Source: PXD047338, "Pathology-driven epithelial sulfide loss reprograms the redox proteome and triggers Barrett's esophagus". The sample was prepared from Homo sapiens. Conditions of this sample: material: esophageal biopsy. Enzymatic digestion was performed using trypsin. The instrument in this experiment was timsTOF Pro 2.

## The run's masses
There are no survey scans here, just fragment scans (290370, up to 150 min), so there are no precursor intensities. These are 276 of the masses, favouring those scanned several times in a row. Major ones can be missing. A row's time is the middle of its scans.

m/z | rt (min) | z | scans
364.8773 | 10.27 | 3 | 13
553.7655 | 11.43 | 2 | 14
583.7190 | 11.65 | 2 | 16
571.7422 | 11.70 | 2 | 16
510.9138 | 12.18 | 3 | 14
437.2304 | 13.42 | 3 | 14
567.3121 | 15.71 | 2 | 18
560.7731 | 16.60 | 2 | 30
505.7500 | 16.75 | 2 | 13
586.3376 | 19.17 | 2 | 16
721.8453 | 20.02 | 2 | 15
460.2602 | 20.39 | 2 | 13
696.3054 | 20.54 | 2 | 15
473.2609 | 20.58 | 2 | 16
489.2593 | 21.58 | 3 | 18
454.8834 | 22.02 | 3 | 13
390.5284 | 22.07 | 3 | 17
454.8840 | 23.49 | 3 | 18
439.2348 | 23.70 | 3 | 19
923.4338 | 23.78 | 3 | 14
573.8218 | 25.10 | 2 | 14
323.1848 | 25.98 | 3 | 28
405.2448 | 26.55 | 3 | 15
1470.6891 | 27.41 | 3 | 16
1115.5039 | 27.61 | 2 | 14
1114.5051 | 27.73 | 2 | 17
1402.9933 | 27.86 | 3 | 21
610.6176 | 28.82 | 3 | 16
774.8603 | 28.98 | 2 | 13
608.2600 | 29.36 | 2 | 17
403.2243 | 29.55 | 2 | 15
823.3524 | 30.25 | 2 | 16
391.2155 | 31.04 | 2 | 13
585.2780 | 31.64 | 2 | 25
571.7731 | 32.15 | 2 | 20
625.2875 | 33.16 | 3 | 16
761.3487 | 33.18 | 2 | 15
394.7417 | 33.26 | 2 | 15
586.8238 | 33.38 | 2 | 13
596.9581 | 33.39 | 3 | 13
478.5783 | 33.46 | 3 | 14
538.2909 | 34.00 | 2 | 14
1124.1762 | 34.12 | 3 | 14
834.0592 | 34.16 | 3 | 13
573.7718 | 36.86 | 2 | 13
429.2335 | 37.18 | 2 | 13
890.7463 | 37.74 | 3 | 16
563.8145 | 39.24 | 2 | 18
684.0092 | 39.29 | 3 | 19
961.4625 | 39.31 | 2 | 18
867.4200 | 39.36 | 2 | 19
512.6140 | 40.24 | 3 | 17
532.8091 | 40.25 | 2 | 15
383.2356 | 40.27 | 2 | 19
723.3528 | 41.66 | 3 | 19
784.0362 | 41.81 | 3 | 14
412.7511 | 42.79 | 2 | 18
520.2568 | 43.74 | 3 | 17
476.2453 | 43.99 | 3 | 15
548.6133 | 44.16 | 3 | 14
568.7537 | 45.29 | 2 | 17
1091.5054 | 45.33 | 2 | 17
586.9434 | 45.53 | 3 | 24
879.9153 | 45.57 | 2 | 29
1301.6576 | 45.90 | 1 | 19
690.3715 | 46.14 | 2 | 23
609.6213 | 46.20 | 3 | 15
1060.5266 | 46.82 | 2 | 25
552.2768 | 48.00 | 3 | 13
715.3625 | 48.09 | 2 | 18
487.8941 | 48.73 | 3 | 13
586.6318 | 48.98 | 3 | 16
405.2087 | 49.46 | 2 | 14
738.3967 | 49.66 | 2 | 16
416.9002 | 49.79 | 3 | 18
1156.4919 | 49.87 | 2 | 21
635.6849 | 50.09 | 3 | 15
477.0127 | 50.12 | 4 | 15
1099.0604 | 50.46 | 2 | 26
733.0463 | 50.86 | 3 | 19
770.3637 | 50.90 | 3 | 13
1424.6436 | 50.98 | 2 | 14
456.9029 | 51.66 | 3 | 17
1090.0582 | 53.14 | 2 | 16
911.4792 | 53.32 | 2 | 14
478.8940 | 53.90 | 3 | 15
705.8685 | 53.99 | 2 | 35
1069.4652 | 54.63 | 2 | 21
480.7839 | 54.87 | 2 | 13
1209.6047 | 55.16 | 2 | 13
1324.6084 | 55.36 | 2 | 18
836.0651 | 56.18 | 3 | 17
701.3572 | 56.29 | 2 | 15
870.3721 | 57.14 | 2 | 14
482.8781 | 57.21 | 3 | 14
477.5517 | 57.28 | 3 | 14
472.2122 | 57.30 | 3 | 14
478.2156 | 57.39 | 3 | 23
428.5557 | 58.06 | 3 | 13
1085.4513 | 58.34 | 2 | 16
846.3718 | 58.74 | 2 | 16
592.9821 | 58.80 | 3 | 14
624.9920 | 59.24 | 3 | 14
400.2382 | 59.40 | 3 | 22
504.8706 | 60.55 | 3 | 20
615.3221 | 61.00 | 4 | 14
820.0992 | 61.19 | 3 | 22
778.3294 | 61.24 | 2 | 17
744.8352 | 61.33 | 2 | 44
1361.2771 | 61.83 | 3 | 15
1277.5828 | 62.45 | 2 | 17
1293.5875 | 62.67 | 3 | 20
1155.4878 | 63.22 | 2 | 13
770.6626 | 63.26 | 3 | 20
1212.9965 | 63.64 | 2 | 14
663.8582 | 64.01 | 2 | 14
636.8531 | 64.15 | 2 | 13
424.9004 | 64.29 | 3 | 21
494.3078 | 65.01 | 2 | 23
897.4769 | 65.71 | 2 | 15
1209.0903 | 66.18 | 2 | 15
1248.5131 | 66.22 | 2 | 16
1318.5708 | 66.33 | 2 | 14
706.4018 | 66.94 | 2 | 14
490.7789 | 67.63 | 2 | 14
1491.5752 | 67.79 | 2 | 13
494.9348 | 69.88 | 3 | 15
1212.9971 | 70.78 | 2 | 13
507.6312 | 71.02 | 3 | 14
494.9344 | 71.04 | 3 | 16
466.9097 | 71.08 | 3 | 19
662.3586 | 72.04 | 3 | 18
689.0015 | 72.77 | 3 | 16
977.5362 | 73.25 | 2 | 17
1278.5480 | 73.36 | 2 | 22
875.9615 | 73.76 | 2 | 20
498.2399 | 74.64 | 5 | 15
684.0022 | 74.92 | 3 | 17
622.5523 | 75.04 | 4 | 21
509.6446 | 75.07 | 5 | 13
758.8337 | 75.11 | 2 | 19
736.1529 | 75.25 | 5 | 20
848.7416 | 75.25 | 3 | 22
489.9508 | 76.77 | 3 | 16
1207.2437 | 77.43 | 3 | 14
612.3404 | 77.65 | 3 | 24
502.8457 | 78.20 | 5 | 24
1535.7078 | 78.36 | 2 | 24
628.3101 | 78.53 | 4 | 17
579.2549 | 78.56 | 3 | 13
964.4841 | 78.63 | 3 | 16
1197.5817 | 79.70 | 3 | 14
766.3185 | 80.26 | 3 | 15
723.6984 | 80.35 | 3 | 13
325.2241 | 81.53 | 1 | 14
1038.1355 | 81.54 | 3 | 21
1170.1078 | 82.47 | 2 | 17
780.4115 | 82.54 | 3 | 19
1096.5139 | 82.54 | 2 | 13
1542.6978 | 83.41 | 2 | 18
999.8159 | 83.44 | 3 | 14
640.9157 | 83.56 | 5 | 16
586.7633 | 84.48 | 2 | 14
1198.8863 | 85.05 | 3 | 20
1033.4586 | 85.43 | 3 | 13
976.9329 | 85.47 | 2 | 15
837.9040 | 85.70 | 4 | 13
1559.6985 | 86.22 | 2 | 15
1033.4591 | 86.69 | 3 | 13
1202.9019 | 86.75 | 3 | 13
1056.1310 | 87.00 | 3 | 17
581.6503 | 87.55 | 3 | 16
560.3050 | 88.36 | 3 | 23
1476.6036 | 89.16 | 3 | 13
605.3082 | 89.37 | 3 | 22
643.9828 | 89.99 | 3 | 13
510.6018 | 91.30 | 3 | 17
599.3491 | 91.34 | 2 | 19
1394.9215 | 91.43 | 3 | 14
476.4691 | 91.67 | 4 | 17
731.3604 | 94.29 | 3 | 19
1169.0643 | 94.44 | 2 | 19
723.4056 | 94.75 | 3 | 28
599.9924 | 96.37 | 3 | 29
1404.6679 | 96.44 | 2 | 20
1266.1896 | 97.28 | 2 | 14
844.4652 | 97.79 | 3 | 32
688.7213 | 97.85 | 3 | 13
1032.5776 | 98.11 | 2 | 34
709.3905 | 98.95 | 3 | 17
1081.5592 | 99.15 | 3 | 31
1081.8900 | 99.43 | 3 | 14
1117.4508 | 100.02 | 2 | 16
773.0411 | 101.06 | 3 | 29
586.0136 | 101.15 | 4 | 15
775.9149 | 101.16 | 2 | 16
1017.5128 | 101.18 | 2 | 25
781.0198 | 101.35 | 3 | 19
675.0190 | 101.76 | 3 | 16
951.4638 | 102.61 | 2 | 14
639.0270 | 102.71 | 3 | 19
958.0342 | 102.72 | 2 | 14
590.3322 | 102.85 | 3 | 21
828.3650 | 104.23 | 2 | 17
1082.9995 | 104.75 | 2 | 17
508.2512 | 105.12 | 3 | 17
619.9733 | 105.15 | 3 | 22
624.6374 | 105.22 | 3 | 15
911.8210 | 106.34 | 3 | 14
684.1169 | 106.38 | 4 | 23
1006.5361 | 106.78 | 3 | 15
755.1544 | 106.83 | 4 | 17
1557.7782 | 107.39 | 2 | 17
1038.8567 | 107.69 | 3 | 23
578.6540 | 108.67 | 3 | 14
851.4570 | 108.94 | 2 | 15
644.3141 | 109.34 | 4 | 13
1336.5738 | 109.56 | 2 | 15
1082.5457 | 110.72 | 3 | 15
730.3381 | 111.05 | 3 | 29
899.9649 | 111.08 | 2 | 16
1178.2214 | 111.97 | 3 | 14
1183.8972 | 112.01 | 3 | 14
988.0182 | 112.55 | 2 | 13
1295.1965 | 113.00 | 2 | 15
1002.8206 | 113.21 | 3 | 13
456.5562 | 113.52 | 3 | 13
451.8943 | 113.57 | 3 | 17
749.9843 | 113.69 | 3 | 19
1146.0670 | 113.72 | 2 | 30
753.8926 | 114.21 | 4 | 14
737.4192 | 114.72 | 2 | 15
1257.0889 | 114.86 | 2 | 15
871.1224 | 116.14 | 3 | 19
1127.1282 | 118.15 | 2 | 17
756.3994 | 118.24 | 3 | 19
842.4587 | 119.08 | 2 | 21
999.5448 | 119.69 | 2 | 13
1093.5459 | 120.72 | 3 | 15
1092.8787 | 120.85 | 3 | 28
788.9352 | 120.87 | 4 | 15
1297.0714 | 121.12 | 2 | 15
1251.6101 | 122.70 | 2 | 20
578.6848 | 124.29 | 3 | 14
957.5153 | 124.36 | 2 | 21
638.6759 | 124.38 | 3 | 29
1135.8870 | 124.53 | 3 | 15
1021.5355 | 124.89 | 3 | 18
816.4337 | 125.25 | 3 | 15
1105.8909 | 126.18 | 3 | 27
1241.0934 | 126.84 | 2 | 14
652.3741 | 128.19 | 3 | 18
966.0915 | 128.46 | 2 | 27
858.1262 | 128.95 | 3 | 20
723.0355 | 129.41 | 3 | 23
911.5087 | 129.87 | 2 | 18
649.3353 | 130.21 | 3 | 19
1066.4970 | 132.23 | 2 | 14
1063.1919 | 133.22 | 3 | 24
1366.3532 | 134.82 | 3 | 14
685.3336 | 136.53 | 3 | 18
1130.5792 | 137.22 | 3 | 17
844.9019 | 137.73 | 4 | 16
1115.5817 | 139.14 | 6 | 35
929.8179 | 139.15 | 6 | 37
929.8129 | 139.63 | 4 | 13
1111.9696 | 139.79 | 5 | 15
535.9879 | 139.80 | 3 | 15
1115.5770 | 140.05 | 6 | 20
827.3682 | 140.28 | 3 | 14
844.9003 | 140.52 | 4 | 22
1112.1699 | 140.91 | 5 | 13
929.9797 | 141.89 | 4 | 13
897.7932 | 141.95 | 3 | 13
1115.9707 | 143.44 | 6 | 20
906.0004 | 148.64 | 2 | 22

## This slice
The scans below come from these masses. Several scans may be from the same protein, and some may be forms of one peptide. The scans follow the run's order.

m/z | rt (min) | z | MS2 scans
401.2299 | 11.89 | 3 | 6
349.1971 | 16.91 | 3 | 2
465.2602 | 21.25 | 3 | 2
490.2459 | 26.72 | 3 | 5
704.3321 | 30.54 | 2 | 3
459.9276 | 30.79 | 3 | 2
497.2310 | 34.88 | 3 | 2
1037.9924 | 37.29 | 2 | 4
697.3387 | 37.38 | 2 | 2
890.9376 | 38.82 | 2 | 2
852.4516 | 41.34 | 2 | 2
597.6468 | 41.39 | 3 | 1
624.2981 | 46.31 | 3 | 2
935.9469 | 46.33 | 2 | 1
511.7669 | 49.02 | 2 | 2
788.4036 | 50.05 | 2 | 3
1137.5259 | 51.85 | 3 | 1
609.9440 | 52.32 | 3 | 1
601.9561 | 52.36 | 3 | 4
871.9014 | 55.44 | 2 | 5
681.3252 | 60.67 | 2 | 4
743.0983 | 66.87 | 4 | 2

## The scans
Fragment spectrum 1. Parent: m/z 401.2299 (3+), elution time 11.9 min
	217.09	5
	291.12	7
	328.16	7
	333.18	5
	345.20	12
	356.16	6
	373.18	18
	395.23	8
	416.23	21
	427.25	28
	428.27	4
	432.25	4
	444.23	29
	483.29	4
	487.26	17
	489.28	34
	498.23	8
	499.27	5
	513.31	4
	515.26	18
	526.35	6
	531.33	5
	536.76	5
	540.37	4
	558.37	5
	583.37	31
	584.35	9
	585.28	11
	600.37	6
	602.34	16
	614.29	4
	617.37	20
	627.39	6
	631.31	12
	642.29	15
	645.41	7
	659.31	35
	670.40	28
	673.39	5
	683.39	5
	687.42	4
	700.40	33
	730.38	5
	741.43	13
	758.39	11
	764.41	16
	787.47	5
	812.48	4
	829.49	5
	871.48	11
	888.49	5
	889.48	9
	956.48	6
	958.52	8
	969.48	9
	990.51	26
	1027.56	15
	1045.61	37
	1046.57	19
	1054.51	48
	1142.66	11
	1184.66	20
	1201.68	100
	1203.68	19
Top candidate: RSEAASGVLRR (very high, 99%)
Source protein: Zinc finger protein 185 (ZNF185, O15231)
Assignments: 356.16 -> b3-NH3; 373.18 -> b3; 395.23 -> prec-H2O+++; 416.23 -> a4; 444.23 -> b4; 498.23 -> b5-NH3; 515.26 -> b5; 526.35 -> y4-NH3; 583.37 -> y5-NH3; 631.31 -> a7; 642.29 -> b7-NH3; 659.31 -> b7; 670.40 -> y6-NH3; 687.42 -> y6; 730.38 -> a8; 741.43 -> y7-NH3; 758.39 -> b8; 812.48 -> y8-NH3; 829.49 -> y8; 871.48 -> b9; 958.52 -> y9; 1027.56 -> b10; 1201.68 -> prec

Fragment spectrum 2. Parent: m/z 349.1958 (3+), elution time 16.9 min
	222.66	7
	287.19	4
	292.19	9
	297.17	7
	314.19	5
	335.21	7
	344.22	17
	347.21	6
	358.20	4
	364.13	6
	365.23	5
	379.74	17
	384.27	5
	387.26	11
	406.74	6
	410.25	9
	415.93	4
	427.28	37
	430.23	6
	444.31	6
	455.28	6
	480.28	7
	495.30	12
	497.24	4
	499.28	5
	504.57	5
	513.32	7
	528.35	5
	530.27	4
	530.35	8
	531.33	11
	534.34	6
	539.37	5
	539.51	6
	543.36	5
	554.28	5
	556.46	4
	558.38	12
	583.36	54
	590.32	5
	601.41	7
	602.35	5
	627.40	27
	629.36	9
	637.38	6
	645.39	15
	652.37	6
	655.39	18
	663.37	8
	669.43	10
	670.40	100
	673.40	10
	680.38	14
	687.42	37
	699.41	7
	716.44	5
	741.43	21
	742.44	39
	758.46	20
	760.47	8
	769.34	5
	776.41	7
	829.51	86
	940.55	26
Top candidate: SEAASGVLRR (very high, 99%)
Source protein: Zinc finger protein 185 (ZNF185, O15231)
Assignments: 222.66 -> y3++; 292.19 -> y5-NH3++; 314.19 -> y2-NH3; 335.21 -> y6-H2O++; 344.22 -> y6++; 379.74 -> y7++; 406.74 -> y8-NH3++; 427.28 -> y3-NH3; 444.31 -> y3; 543.36 -> y4; 583.36 -> y5-NH3; 670.40 -> y6-NH3; 687.42 -> y6; 741.43 -> y7-NH3; 758.46 -> y7; 829.51 -> y8; 940.55 -> y9-H2O

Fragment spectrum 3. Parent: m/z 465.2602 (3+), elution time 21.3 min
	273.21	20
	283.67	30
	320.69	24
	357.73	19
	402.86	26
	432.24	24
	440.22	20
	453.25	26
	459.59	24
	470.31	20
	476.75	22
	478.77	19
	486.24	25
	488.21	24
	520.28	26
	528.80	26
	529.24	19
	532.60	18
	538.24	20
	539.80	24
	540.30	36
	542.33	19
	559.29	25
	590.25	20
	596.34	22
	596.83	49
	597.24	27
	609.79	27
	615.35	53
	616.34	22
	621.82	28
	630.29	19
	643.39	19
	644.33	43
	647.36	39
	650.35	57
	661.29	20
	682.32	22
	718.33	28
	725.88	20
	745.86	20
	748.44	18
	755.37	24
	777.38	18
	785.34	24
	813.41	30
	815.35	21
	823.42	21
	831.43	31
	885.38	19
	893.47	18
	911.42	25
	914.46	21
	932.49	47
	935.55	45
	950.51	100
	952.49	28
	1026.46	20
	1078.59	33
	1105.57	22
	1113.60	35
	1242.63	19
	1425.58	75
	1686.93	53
Top candidate: TTLKGDKSW(+15.99)ITK (moderate, 70%)
Source protein: Zinc finger protein 185 (ZNF185, O15231), if the peptide is right
Assignments: 459.59 -> prec-NH3+++; 539.80 -> y9++; 596.34 -> y10++; 616.34 -> b6; 650.35 -> y5; 893.47 -> y7; 932.49 -> y8-H2O; 950.51 -> y8; 1078.59 -> y9

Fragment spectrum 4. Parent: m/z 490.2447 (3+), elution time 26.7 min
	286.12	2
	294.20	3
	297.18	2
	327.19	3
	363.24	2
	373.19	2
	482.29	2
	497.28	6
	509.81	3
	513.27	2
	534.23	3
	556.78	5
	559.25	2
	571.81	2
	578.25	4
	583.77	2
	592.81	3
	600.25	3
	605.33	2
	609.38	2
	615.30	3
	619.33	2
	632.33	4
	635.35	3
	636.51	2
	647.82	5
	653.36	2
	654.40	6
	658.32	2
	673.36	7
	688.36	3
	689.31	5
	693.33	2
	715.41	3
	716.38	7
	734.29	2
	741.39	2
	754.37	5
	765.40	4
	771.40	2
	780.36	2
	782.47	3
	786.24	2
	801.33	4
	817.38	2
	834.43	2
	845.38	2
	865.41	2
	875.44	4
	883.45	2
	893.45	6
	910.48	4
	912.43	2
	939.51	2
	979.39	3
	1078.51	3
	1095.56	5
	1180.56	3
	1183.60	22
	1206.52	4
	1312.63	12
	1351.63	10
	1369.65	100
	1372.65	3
Top candidate: VGEAW(+15.99)QERPGAPR (high, 90%)
Source protein: Zinc finger protein 185 (ZNF185, O15231)
Assignments: 327.19 -> y6++; 497.28 -> y5; 556.78 -> y9++; 559.25 -> b5; 647.82 -> b12++; 765.40 -> y7-NH3; 893.45 -> y8-NH3; 910.48 -> y8; 1183.60 -> y10; 1312.63 -> y11; 1351.63 -> y12-H2O; 1369.65 -> y12

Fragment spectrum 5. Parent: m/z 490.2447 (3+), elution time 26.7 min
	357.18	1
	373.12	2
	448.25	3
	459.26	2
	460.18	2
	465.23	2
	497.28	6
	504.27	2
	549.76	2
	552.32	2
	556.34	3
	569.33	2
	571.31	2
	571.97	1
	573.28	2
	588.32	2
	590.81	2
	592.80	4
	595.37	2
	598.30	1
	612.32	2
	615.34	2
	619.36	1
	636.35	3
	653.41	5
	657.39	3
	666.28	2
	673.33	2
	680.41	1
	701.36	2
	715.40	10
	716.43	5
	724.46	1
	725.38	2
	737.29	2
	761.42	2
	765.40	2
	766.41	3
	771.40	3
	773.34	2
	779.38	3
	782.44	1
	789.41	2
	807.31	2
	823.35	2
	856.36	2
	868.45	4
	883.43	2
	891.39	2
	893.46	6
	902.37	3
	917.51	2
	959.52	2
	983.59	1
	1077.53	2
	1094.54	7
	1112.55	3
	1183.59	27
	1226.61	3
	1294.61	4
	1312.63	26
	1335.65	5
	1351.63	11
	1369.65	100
Same precursor as scan 4 and at about the same time. Shared peaks include scan 4's y5, y10, y11 and y12.
Top candidate: VGEAW(+15.99)QERPGAPR (moderate, 75%)
Source protein: Zinc finger protein 185 (ZNF185, O15231), if the peptide is right
Assignments: 357.18 -> b4; 460.18 -> W(+15.99)QE internal; 497.28 -> y5; 636.35 -> y6-NH3; 765.40 -> y7-NH3; 893.46 -> y8-NH3; 1094.54 -> y9-H2O; 1112.55 -> y9; 1183.59 -> y10; 1294.61 -> b12; 1312.63 -> y11; 1351.63 -> y12-H2O; 1369.65 -> y12

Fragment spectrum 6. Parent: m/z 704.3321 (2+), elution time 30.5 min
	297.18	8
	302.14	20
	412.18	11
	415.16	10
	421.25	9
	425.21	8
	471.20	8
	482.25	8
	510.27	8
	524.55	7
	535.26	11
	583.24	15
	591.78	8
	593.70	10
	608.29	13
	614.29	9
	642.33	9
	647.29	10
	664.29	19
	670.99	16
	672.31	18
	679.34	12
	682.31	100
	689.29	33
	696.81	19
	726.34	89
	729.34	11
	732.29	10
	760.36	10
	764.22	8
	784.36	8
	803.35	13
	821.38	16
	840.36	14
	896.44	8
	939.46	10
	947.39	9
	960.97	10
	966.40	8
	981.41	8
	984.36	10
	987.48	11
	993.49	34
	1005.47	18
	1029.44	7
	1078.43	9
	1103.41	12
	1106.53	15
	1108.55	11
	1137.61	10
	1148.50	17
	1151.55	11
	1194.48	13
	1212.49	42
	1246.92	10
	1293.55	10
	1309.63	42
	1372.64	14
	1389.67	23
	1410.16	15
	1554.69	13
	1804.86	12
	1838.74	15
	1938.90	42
Top candidate: GGQGDPAVPAQQPAD (moderate, 80%)
Source protein: Zinc finger protein 185 (ZNF185, O15231), if the peptide is right
Assignments: 302.14 -> y3; 412.18 -> y4-H2O; 415.16 -> b5; 425.21 -> PAQQ internal; 583.24 -> b7; 682.31 -> b8; 726.34 -> y7; 896.44 -> y9; 993.49 -> y10; 1106.53 -> b12

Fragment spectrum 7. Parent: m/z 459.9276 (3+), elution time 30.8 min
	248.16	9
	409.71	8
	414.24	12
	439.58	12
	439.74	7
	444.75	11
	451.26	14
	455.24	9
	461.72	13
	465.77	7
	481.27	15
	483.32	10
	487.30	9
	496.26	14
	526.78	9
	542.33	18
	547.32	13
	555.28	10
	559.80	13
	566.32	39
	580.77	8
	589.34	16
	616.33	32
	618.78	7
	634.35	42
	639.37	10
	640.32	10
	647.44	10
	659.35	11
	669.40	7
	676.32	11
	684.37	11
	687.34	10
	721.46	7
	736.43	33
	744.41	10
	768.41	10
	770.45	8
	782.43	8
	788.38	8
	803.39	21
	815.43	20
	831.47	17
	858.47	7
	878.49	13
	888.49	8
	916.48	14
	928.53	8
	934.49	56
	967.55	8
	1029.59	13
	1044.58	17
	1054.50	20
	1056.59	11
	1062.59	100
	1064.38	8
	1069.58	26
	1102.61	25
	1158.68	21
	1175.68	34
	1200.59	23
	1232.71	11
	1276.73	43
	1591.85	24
Top candidate: TTLKGDKSWITK (very high, 99%)
Source protein: Zinc finger protein 185 (ZNF185, O15231)
Assignments: 248.16 -> y2; 547.32 -> y4; 616.33 -> b6; 634.35 -> y5; 831.47 -> b8; 916.48 -> y8-H2O; 934.49 -> y8; 1044.58 -> y9-H2O; 1062.59 -> y9; 1175.68 -> y10; 1276.73 -> y11

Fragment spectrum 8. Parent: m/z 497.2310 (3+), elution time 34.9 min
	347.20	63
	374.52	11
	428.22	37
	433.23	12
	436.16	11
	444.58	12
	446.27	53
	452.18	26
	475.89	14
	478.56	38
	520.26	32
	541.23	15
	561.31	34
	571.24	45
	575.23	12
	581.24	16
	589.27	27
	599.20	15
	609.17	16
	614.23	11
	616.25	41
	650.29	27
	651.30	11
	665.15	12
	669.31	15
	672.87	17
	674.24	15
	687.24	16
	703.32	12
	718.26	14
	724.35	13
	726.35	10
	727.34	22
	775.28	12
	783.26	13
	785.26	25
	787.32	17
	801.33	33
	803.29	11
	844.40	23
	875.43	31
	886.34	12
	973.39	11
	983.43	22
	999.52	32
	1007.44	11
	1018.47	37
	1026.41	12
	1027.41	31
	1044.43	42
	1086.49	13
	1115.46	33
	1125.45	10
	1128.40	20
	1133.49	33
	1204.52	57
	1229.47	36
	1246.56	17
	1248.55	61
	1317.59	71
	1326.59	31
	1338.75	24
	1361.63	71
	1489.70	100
Top candidate: GALADYEGKDVATR + an aluminium ion in place of three protons (+23.958 Da) (site open) (high, 90%)
Source protein: Zinc finger protein 185 (ZNF185, O15231)
Assignments: 347.20 -> y3; 428.22 -> b5; 446.27 -> y4; 561.31 -> y5; 589.27 -> y10++; 1026.41 -> b10-H2O; 1027.41 -> b10-NH3; 1044.43 -> b10; 1248.55 -> y11; 1361.63 -> y12; 1489.70 -> prec

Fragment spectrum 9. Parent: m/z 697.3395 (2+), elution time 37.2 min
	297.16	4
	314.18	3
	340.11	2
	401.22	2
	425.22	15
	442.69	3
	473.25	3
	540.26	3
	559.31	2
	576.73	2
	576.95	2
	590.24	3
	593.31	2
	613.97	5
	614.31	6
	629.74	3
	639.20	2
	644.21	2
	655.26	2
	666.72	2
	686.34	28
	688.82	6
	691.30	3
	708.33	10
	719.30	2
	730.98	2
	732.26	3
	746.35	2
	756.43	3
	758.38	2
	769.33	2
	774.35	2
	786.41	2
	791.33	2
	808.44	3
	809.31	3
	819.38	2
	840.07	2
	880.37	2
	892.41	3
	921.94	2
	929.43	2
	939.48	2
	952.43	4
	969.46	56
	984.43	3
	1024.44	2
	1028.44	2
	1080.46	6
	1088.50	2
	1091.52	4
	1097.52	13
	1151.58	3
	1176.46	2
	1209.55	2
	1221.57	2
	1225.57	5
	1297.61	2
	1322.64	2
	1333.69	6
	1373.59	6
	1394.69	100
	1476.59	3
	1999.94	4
Top candidate: PAQQPADPSTPER (very high, 99%)
Source protein: Zinc finger protein 185 (ZNF185, O15231)
Assignments: 297.16 -> b3; 401.22 -> y3; 425.22 -> b4; 540.26 -> y10-H2O++; 593.31 -> b6; 686.34 -> y6; 688.82 -> prec-NH3++; 691.30 -> b7-NH3; 708.33 -> b7; 892.41 -> b9; 952.43 -> y9-NH3; 969.46 -> y9; 1097.52 -> y10; 1225.57 -> y11

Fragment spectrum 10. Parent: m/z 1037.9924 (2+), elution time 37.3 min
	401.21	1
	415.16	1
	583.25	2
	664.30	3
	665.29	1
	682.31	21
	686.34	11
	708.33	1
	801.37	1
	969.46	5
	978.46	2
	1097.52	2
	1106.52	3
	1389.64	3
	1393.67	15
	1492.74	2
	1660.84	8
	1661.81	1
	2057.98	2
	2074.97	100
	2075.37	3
Against scan 9, the neutral mass is about 681.31 Da heavier. Shared peaks include scan 9's y3, y6, y9 and y10. Shifted by that mass: scan 9's b3 to 978.46 (b11 here), b4 to 1106.52 (b12 here), b7 to 1389.64 (b15 here).
Top candidate: GGQGDPAVPAQQPADPSTPER (high, 90%)
Source protein: Zinc finger protein 185 (ZNF185, O15231)
Assignments: 401.21 -> y3; 415.16 -> b5; 583.25 -> b7; 664.30 -> b8-H2O; 665.29 -> b8-NH3; 682.31 -> b8; 686.34 -> y6; 801.37 -> y7; 969.46 -> y9; 978.46 -> b11; 1097.52 -> y10; 1106.52 -> b12; 1389.64 -> b15; 1393.67 -> y13; 1492.74 -> y14; 2074.97 -> prec

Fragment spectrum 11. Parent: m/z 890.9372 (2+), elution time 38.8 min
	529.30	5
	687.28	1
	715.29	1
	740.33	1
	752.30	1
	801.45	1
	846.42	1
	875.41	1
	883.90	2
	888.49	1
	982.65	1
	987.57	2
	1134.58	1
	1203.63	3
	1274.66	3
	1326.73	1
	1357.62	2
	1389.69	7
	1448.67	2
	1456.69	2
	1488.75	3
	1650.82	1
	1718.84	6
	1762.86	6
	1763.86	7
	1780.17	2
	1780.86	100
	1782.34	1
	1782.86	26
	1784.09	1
Top candidate: EYVN(+0.98)ASEVSSGKPVSAR (high, 90%)
Source protein: Zinc finger protein 185 (ZNF185, O15231)
Assignments: 529.30 -> y5; 801.45 -> y8; 888.49 -> y9; 987.57 -> y10; 1203.63 -> y12; 1274.66 -> y13; 1389.69 -> y14; 1448.67 -> b14; 1488.75 -> y15; 1780.86 -> prec

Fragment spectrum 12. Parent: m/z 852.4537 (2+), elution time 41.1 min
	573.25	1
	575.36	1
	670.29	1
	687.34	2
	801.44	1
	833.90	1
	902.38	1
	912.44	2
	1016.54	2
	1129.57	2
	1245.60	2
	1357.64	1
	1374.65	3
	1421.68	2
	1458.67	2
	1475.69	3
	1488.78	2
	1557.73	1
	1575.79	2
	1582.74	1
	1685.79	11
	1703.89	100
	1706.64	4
Top candidate: KSTGPTQETQAPFIAK (high, 90%)
Source protein: Zinc finger protein 185 (ZNF185, O15231)
Assignments: 575.36 -> y5; 687.34 -> b13++; 912.44 -> b9-H2O; 1129.57 -> b11; 1488.78 -> y14; 1575.79 -> y15

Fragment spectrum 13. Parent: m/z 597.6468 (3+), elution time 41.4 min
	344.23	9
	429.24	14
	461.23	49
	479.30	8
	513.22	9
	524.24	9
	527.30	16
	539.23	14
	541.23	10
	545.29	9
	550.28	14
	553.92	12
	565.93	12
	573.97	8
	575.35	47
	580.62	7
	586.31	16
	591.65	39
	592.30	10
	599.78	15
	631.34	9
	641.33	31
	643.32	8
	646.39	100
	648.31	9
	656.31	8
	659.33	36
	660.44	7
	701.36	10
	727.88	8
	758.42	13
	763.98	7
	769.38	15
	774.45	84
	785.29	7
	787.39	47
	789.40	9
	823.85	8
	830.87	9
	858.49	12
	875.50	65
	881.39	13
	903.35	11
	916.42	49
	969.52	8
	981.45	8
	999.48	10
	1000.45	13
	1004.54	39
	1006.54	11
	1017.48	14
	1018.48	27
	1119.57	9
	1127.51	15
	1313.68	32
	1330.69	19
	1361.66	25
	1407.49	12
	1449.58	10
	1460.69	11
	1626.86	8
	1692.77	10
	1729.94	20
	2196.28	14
Top candidate: KSTGSPTQETQAPFIAK (very high, 99%)
Source protein: a variant or close relative of Zinc finger protein 185 (ZNF185, O15231)
Assignments: 461.23 -> b5; 575.35 -> y5; 591.65 -> prec-H2O+++; 599.78 -> b12-H2O++; 631.34 -> a7; 641.33 -> b7-H2O; 646.39 -> y6; 648.31 -> b13-H2O++; 659.33 -> b7; 769.38 -> b8-H2O; 774.45 -> y7; 787.39 -> b8; 875.50 -> y8; 916.42 -> b9; 999.48 -> b10-H2O; 1000.45 -> b10-NH3; 1004.54 -> y9; 1017.48 -> b10; 1313.68 -> y12-NH3; 1330.69 -> y12; 1460.69 -> b14

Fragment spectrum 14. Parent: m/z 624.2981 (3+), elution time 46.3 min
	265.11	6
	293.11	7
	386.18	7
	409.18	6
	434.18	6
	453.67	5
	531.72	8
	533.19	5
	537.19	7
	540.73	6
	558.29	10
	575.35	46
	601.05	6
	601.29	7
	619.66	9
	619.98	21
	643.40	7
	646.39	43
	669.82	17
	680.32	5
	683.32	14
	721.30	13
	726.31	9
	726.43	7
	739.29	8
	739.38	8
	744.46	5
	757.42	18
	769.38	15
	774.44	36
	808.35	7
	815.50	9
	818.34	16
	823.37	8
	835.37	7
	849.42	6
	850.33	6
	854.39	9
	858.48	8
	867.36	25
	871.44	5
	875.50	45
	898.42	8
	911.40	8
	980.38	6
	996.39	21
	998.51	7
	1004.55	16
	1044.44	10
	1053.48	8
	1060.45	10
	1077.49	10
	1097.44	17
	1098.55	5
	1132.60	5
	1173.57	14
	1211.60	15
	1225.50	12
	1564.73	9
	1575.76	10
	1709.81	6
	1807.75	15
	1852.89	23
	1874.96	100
Against scan 13, the neutral mass is about 79.95 Da heavier. Shared peaks include scan 13's y5, y6, y7, y8 and y9. Shifted by that mass: that scan's b7 to 739.29, b8 to 867.36, b9 to 996.39, b10 to 1097.44.
Top candidate: KSTGS(+79.97)PTQETQAPFIAK (moderate, 70%) / KS(+79.97)TGSPTQETQAPFIAK (very low, 10%) / KST(+79.97)GSPTQETQAPFIAK (very low, 5%)
Source protein: a variant or close relative of Zinc finger protein 185 (ZNF185, O15231)
Assignments (best match): 434.18 -> b8++; 558.29 -> y10-NH3++; 575.35 -> y5; 646.39 -> y6; 721.30 -> b7-H2O; 739.29 -> b7; 757.42 -> y7-NH3; 769.38 -> b8-H3PO4; 774.44 -> y7; 850.33 -> b8-NH3; 854.39 -> b16-NH3++; 858.48 -> y8-NH3; 867.36 -> b8; 875.50 -> y8; 898.42 -> b9-H3PO4; 996.39 -> b9; 1004.55 -> y9; 1097.44 -> b10; 1132.60 -> y10; 1225.50 -> b11

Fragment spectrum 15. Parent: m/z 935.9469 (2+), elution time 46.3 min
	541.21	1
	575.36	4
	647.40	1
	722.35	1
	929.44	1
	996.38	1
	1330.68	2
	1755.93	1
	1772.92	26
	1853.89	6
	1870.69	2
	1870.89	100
Top candidate: KSTGS(+79.97)PTQETQAPFIAK (low, 40%) / KS(+79.97)TGSPTQETQAPFIAK (very low, 10%) / KST(+79.97)GSPTQETQAPFIAK (very low, 5%)
Source protein: a variant or close relative of Zinc finger protein 185 (ZNF185, O15231), if the peptide is right
Assignments (best match): 575.36 -> y5; 1330.68 -> y12; 1870.89 -> prec

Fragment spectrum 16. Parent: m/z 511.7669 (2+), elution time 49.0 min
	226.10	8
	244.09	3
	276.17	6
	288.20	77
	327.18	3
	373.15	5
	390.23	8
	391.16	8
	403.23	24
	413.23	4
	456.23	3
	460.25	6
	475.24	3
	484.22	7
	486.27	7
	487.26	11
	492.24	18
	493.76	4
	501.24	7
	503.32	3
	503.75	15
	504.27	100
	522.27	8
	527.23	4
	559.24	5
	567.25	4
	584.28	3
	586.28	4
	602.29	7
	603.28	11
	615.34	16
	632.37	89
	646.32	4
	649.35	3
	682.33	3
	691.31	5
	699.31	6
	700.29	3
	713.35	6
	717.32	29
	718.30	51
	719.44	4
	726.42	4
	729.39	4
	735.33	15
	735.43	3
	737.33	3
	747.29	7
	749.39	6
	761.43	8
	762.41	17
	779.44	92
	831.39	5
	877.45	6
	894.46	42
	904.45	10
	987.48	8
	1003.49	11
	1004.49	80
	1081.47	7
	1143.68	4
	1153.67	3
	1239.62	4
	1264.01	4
Top candidate: unknown

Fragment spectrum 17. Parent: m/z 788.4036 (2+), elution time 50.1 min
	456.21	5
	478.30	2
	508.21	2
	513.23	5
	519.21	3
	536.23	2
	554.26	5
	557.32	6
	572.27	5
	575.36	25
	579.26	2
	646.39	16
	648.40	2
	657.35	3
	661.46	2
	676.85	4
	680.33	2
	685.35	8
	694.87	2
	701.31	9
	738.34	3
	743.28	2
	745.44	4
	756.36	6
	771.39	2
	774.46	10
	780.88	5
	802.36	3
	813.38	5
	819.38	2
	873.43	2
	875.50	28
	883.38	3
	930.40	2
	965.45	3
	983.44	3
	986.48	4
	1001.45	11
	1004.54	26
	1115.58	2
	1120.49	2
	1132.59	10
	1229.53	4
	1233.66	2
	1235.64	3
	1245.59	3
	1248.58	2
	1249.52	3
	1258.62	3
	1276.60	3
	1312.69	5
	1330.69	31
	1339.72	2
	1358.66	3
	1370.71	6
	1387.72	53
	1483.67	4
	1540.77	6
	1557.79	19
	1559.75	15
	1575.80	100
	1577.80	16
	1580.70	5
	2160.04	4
Top candidate: STGPTQETQAPFIAK (very high, 99%)
Source protein: Zinc finger protein 185 (ZNF185, O15231)
Assignments: 456.21 -> PTQE internal; 478.30 -> y4; 554.26 -> b6-H2O; 572.27 -> b6; 575.36 -> y5; 646.39 -> y6; 657.35 -> y12-NH3++; 685.35 -> y13-H2O++; 701.31 -> b7; 774.46 -> y7; 802.36 -> b8; 875.50 -> y8; 983.44 -> b10-H2O; 1001.45 -> b10; 1004.54 -> y9; 1115.58 -> y10-NH3; 1132.59 -> y10; 1233.66 -> y11; 1245.59 -> b12; 1312.69 -> y12-H2O; 1330.69 -> y12; 1358.66 -> b13; 1370.71 -> y13-NH3; 1387.72 -> y13; 1575.80 -> prec

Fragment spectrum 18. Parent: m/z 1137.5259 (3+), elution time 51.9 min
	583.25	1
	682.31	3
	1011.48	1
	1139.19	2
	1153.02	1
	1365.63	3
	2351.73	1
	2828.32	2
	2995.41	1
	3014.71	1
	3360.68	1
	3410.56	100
Top candidate: GGQGDPAVPAQQPADPSTPERQSS(+79.97)PSGSEQLVR (very low, 25%) / GGQGDPAVPAQQPADPSTPERQSSPSGS(+79.97)EQLVR (very low, 5%) / GGQGDPAVPAQQPADPSTPERQS(+79.97)SPSGSEQLVR (very low, 5%) / GGQGDPAVPAQQPADPSTPERQSSPS(+79.97)GSEQLVR (very low, 5%)
Source protein: Zinc finger protein 185 (ZNF185, O15231), if the peptide is right
Assignments (best match): 583.25 -> b7; 682.31 -> b8; 1011.48 -> y18++; 1153.02 -> y21++; 2828.32 -> y26; 3410.56 -> prec

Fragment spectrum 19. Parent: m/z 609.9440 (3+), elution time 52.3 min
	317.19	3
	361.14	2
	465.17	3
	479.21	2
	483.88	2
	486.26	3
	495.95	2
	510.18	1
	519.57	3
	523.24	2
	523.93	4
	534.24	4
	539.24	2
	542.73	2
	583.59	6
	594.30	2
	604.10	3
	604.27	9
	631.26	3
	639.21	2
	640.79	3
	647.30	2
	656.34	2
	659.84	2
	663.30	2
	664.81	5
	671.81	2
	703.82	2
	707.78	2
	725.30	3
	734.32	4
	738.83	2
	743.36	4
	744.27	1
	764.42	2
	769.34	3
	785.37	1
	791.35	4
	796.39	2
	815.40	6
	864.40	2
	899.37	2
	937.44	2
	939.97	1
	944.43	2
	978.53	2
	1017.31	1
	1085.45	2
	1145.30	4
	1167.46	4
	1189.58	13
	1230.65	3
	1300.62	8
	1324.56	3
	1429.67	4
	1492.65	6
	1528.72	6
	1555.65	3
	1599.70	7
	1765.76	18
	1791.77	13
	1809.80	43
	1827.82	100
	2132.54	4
Top candidate: DLAGEEAFRAPNTDAAR and an aluminium ion in place of three protons (+23.958 Da), position not fixed by the fragments (low, 40%)
Source protein: Zinc finger protein 185 (ZNF185, O15231), if the peptide is right
Assignments: 317.19 -> y3; 486.26 -> y9++; 542.73 -> b10++; 604.27 -> prec-NH3+++; 639.21 -> b6; 647.30 -> y6; 663.30 -> y12-NH3++; 671.81 -> y12++; 791.35 -> y15-H2O++; 815.40 -> y8; 1189.58 -> y11; 1599.70 -> y15; 1827.82 -> prec

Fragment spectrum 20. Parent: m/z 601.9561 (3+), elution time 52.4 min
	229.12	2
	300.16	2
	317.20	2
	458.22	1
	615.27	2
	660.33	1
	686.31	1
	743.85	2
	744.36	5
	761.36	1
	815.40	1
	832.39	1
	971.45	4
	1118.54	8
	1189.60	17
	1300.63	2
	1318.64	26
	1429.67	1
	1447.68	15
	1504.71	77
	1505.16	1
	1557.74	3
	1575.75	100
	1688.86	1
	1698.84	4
Top candidate: DLAGEEAFRAPNTDAAR (very high, 99%)
Source protein: Zinc finger protein 185 (ZNF185, O15231)
Assignments: 229.12 -> b2; 300.16 -> b3; 317.20 -> y3; 615.27 -> b6; 686.31 -> b7; 743.85 -> y14-H2O++; 744.36 -> y7; 815.40 -> y8; 971.45 -> b9-H2O; 1189.60 -> y11; 1300.63 -> y12-H2O; 1318.64 -> y12; 1429.67 -> y13-H2O; 1447.68 -> y13; 1504.71 -> y14; 1557.74 -> y15-H2O; 1575.75 -> y15; 1688.86 -> y16

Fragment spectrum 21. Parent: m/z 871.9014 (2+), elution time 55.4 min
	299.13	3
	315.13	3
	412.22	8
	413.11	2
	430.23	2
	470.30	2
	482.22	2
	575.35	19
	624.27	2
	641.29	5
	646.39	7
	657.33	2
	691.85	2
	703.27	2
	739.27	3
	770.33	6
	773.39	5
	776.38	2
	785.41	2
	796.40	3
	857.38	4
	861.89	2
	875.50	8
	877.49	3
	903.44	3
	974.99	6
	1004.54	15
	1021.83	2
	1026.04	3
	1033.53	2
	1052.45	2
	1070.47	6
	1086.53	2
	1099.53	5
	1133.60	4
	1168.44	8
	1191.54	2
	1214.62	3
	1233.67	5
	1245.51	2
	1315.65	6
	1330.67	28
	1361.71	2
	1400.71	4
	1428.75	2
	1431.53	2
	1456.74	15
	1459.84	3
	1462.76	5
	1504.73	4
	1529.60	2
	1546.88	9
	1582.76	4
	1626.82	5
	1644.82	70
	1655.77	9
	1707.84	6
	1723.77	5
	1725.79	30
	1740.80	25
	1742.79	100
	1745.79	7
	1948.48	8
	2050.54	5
Relative to scan 13, the neutral mass is about 48.13 Da lighter. Recurring here: scan 13's y5, y6, y8 and y9. Shifted by that mass: scan 13's b5 to 413.11 (b4 here), b8 to 739.27 (b7 here).
Top candidate: STGS(+79.97)PTQETQAPFIAK (high, 90%)
Source protein: a variant or close relative of Zinc finger protein 185 (ZNF185, O15231)
Assignments: 315.13 -> b4-H3PO4; 413.11 -> b4; 575.35 -> y5; 641.29 -> b7-H3PO4; 646.39 -> y6; 739.27 -> b7; 770.33 -> b8-H3PO4; 875.50 -> y8; 1004.54 -> y9; 1070.47 -> b11-H3PO4; 1168.44 -> b11; 1233.67 -> y11; 1456.74 -> y14-H3PO4; 1655.77 -> y15; 1742.79 -> prec

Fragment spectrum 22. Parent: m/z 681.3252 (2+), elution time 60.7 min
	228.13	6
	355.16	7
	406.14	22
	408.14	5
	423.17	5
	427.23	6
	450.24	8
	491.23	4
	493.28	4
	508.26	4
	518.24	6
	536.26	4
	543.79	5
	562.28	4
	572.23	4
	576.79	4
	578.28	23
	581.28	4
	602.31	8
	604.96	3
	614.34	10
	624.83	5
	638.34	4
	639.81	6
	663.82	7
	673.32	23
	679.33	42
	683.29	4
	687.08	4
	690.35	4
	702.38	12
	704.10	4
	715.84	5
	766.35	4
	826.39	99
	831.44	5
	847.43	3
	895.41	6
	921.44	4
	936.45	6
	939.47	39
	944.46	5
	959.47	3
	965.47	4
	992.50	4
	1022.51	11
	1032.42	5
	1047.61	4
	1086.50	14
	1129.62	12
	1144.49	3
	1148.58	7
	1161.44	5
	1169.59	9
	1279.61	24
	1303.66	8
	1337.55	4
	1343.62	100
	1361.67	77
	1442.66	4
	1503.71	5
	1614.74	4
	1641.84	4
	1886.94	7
Top candidate: QFM(+15.99)IFTQSSEK (very high, 99%)
Source protein: DCN1-like protein 1 (DCUN1D1, Q96GG9)
Assignments: 406.14 -> b3-NH3; 423.17 -> b3; 508.26 -> a4; 518.24 -> b4-H2O; 536.26 -> b4; 578.28 -> y5; 679.33 -> y6; 766.35 -> b6-H2O; 826.39 -> y7; 895.41 -> b7-NH3; 939.47 -> y8; 1022.51 -> y9-CH4SO; 1086.50 -> b9

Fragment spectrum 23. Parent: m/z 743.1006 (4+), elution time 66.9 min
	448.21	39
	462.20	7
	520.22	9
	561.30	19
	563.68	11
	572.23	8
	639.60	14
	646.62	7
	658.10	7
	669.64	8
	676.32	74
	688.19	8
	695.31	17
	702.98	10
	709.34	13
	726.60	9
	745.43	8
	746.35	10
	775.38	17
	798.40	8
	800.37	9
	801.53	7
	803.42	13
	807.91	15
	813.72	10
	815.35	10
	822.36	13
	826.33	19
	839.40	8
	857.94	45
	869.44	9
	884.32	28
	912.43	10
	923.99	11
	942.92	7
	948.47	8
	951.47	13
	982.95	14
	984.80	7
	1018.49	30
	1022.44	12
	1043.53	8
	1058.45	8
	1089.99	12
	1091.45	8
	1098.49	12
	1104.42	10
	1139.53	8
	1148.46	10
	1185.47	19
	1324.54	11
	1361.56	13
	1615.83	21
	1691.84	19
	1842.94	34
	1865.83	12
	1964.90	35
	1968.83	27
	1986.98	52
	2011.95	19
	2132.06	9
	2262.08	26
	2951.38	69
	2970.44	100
Top candidate: SSAQLSDGNVGSGATGSRPEGLAAVDIGSER, carrying an aluminium ion in place of three protons (+23.958 Da) at an undetermined site (low, 40%)
Source protein: Zinc finger protein 185 (ZNF185, O15231), if the peptide is right
Assignments: 448.21 -> y4; 561.30 -> y5; 676.32 -> y6; 775.38 -> y7; 798.40 -> y16-H2O++; 857.94 -> y17++; 884.32 -> b9; 1043.53 -> y22++; 1842.94 -> y19; 1986.98 -> y21

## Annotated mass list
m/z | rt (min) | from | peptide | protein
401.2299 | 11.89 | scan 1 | RSEAASGVLRR | ZNF185
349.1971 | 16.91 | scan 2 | SEAASGVLRR | ZNF185
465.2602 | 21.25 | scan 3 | TTLKGDKSW(+15.99)ITK (uncertain) | ZNF185, if the peptide is right
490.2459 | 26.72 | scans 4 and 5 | VGEAW(+15.99)QERPGAPR | ZNF185
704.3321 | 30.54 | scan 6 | GGQGDPAVPAQQPAD (uncertain) | ZNF185, if the peptide is right
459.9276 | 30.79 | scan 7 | TTLKGDKSWITK | ZNF185
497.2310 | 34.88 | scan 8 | GALADYEGKDVATR with an aluminium ion in place of three protons (+23.958 Da) (unlocalised) | ZNF185
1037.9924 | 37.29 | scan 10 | GGQGDPAVPAQQPADPSTPER | ZNF185
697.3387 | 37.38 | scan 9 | PAQQPADPSTPER | ZNF185
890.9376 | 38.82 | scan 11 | EYVN(+0.98)ASEVSSGKPVSAR | ZNF185
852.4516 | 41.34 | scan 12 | KSTGPTQETQAPFIAK | ZNF185
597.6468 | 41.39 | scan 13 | KSTGSPTQETQAPFIAK | a variant or close relative of ZNF185
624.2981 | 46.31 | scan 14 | KSTGS(+79.97)PTQETQAPFIAK (site uncertain) | a variant or close relative of ZNF185
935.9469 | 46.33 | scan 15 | KSTGS(+79.97)PTQETQAPFIAK (only a guess) | a variant or close relative of ZNF185, if the peptide is right
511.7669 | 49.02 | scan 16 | unknown | -
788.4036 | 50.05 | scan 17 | STGPTQETQAPFIAK | ZNF185
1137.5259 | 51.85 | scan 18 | GGQGDPAVPAQQPADPSTPERQSS(+79.97)PSGSEQLVR (only a guess) | ZNF185, if the peptide is right
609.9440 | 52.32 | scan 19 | DLAGEEAFRAPNTDAAR with an aluminium ion in place of three protons (+23.958 Da); the site is not settled (only a guess) | ZNF185, if the peptide is right
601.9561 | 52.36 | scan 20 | DLAGEEAFRAPNTDAAR | ZNF185
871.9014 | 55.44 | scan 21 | STGS(+79.97)PTQETQAPFIAK | a variant or close relative of ZNF185
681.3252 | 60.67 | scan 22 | QFM(+15.99)IFTQSSEK | DCUN1D1
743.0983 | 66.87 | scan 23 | SSAQLSDGNVGSGATGSRPEGLAAVDIGSER and an aluminium ion in place of three protons (+23.958 Da), position not fixed by the fragments (only a guess) | ZNF185, if the peptide is right

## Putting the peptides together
- Scans 1, 2, 4, 7, 8, 9, 10, 11, 12, 13, 14, 17, 20 and 21: 13 peptides of Zinc finger protein 185 (ZNF185, O15231) or of its close relatives. Scans 3, 5, 6, 15, 18, 19 and 23 may belong here too.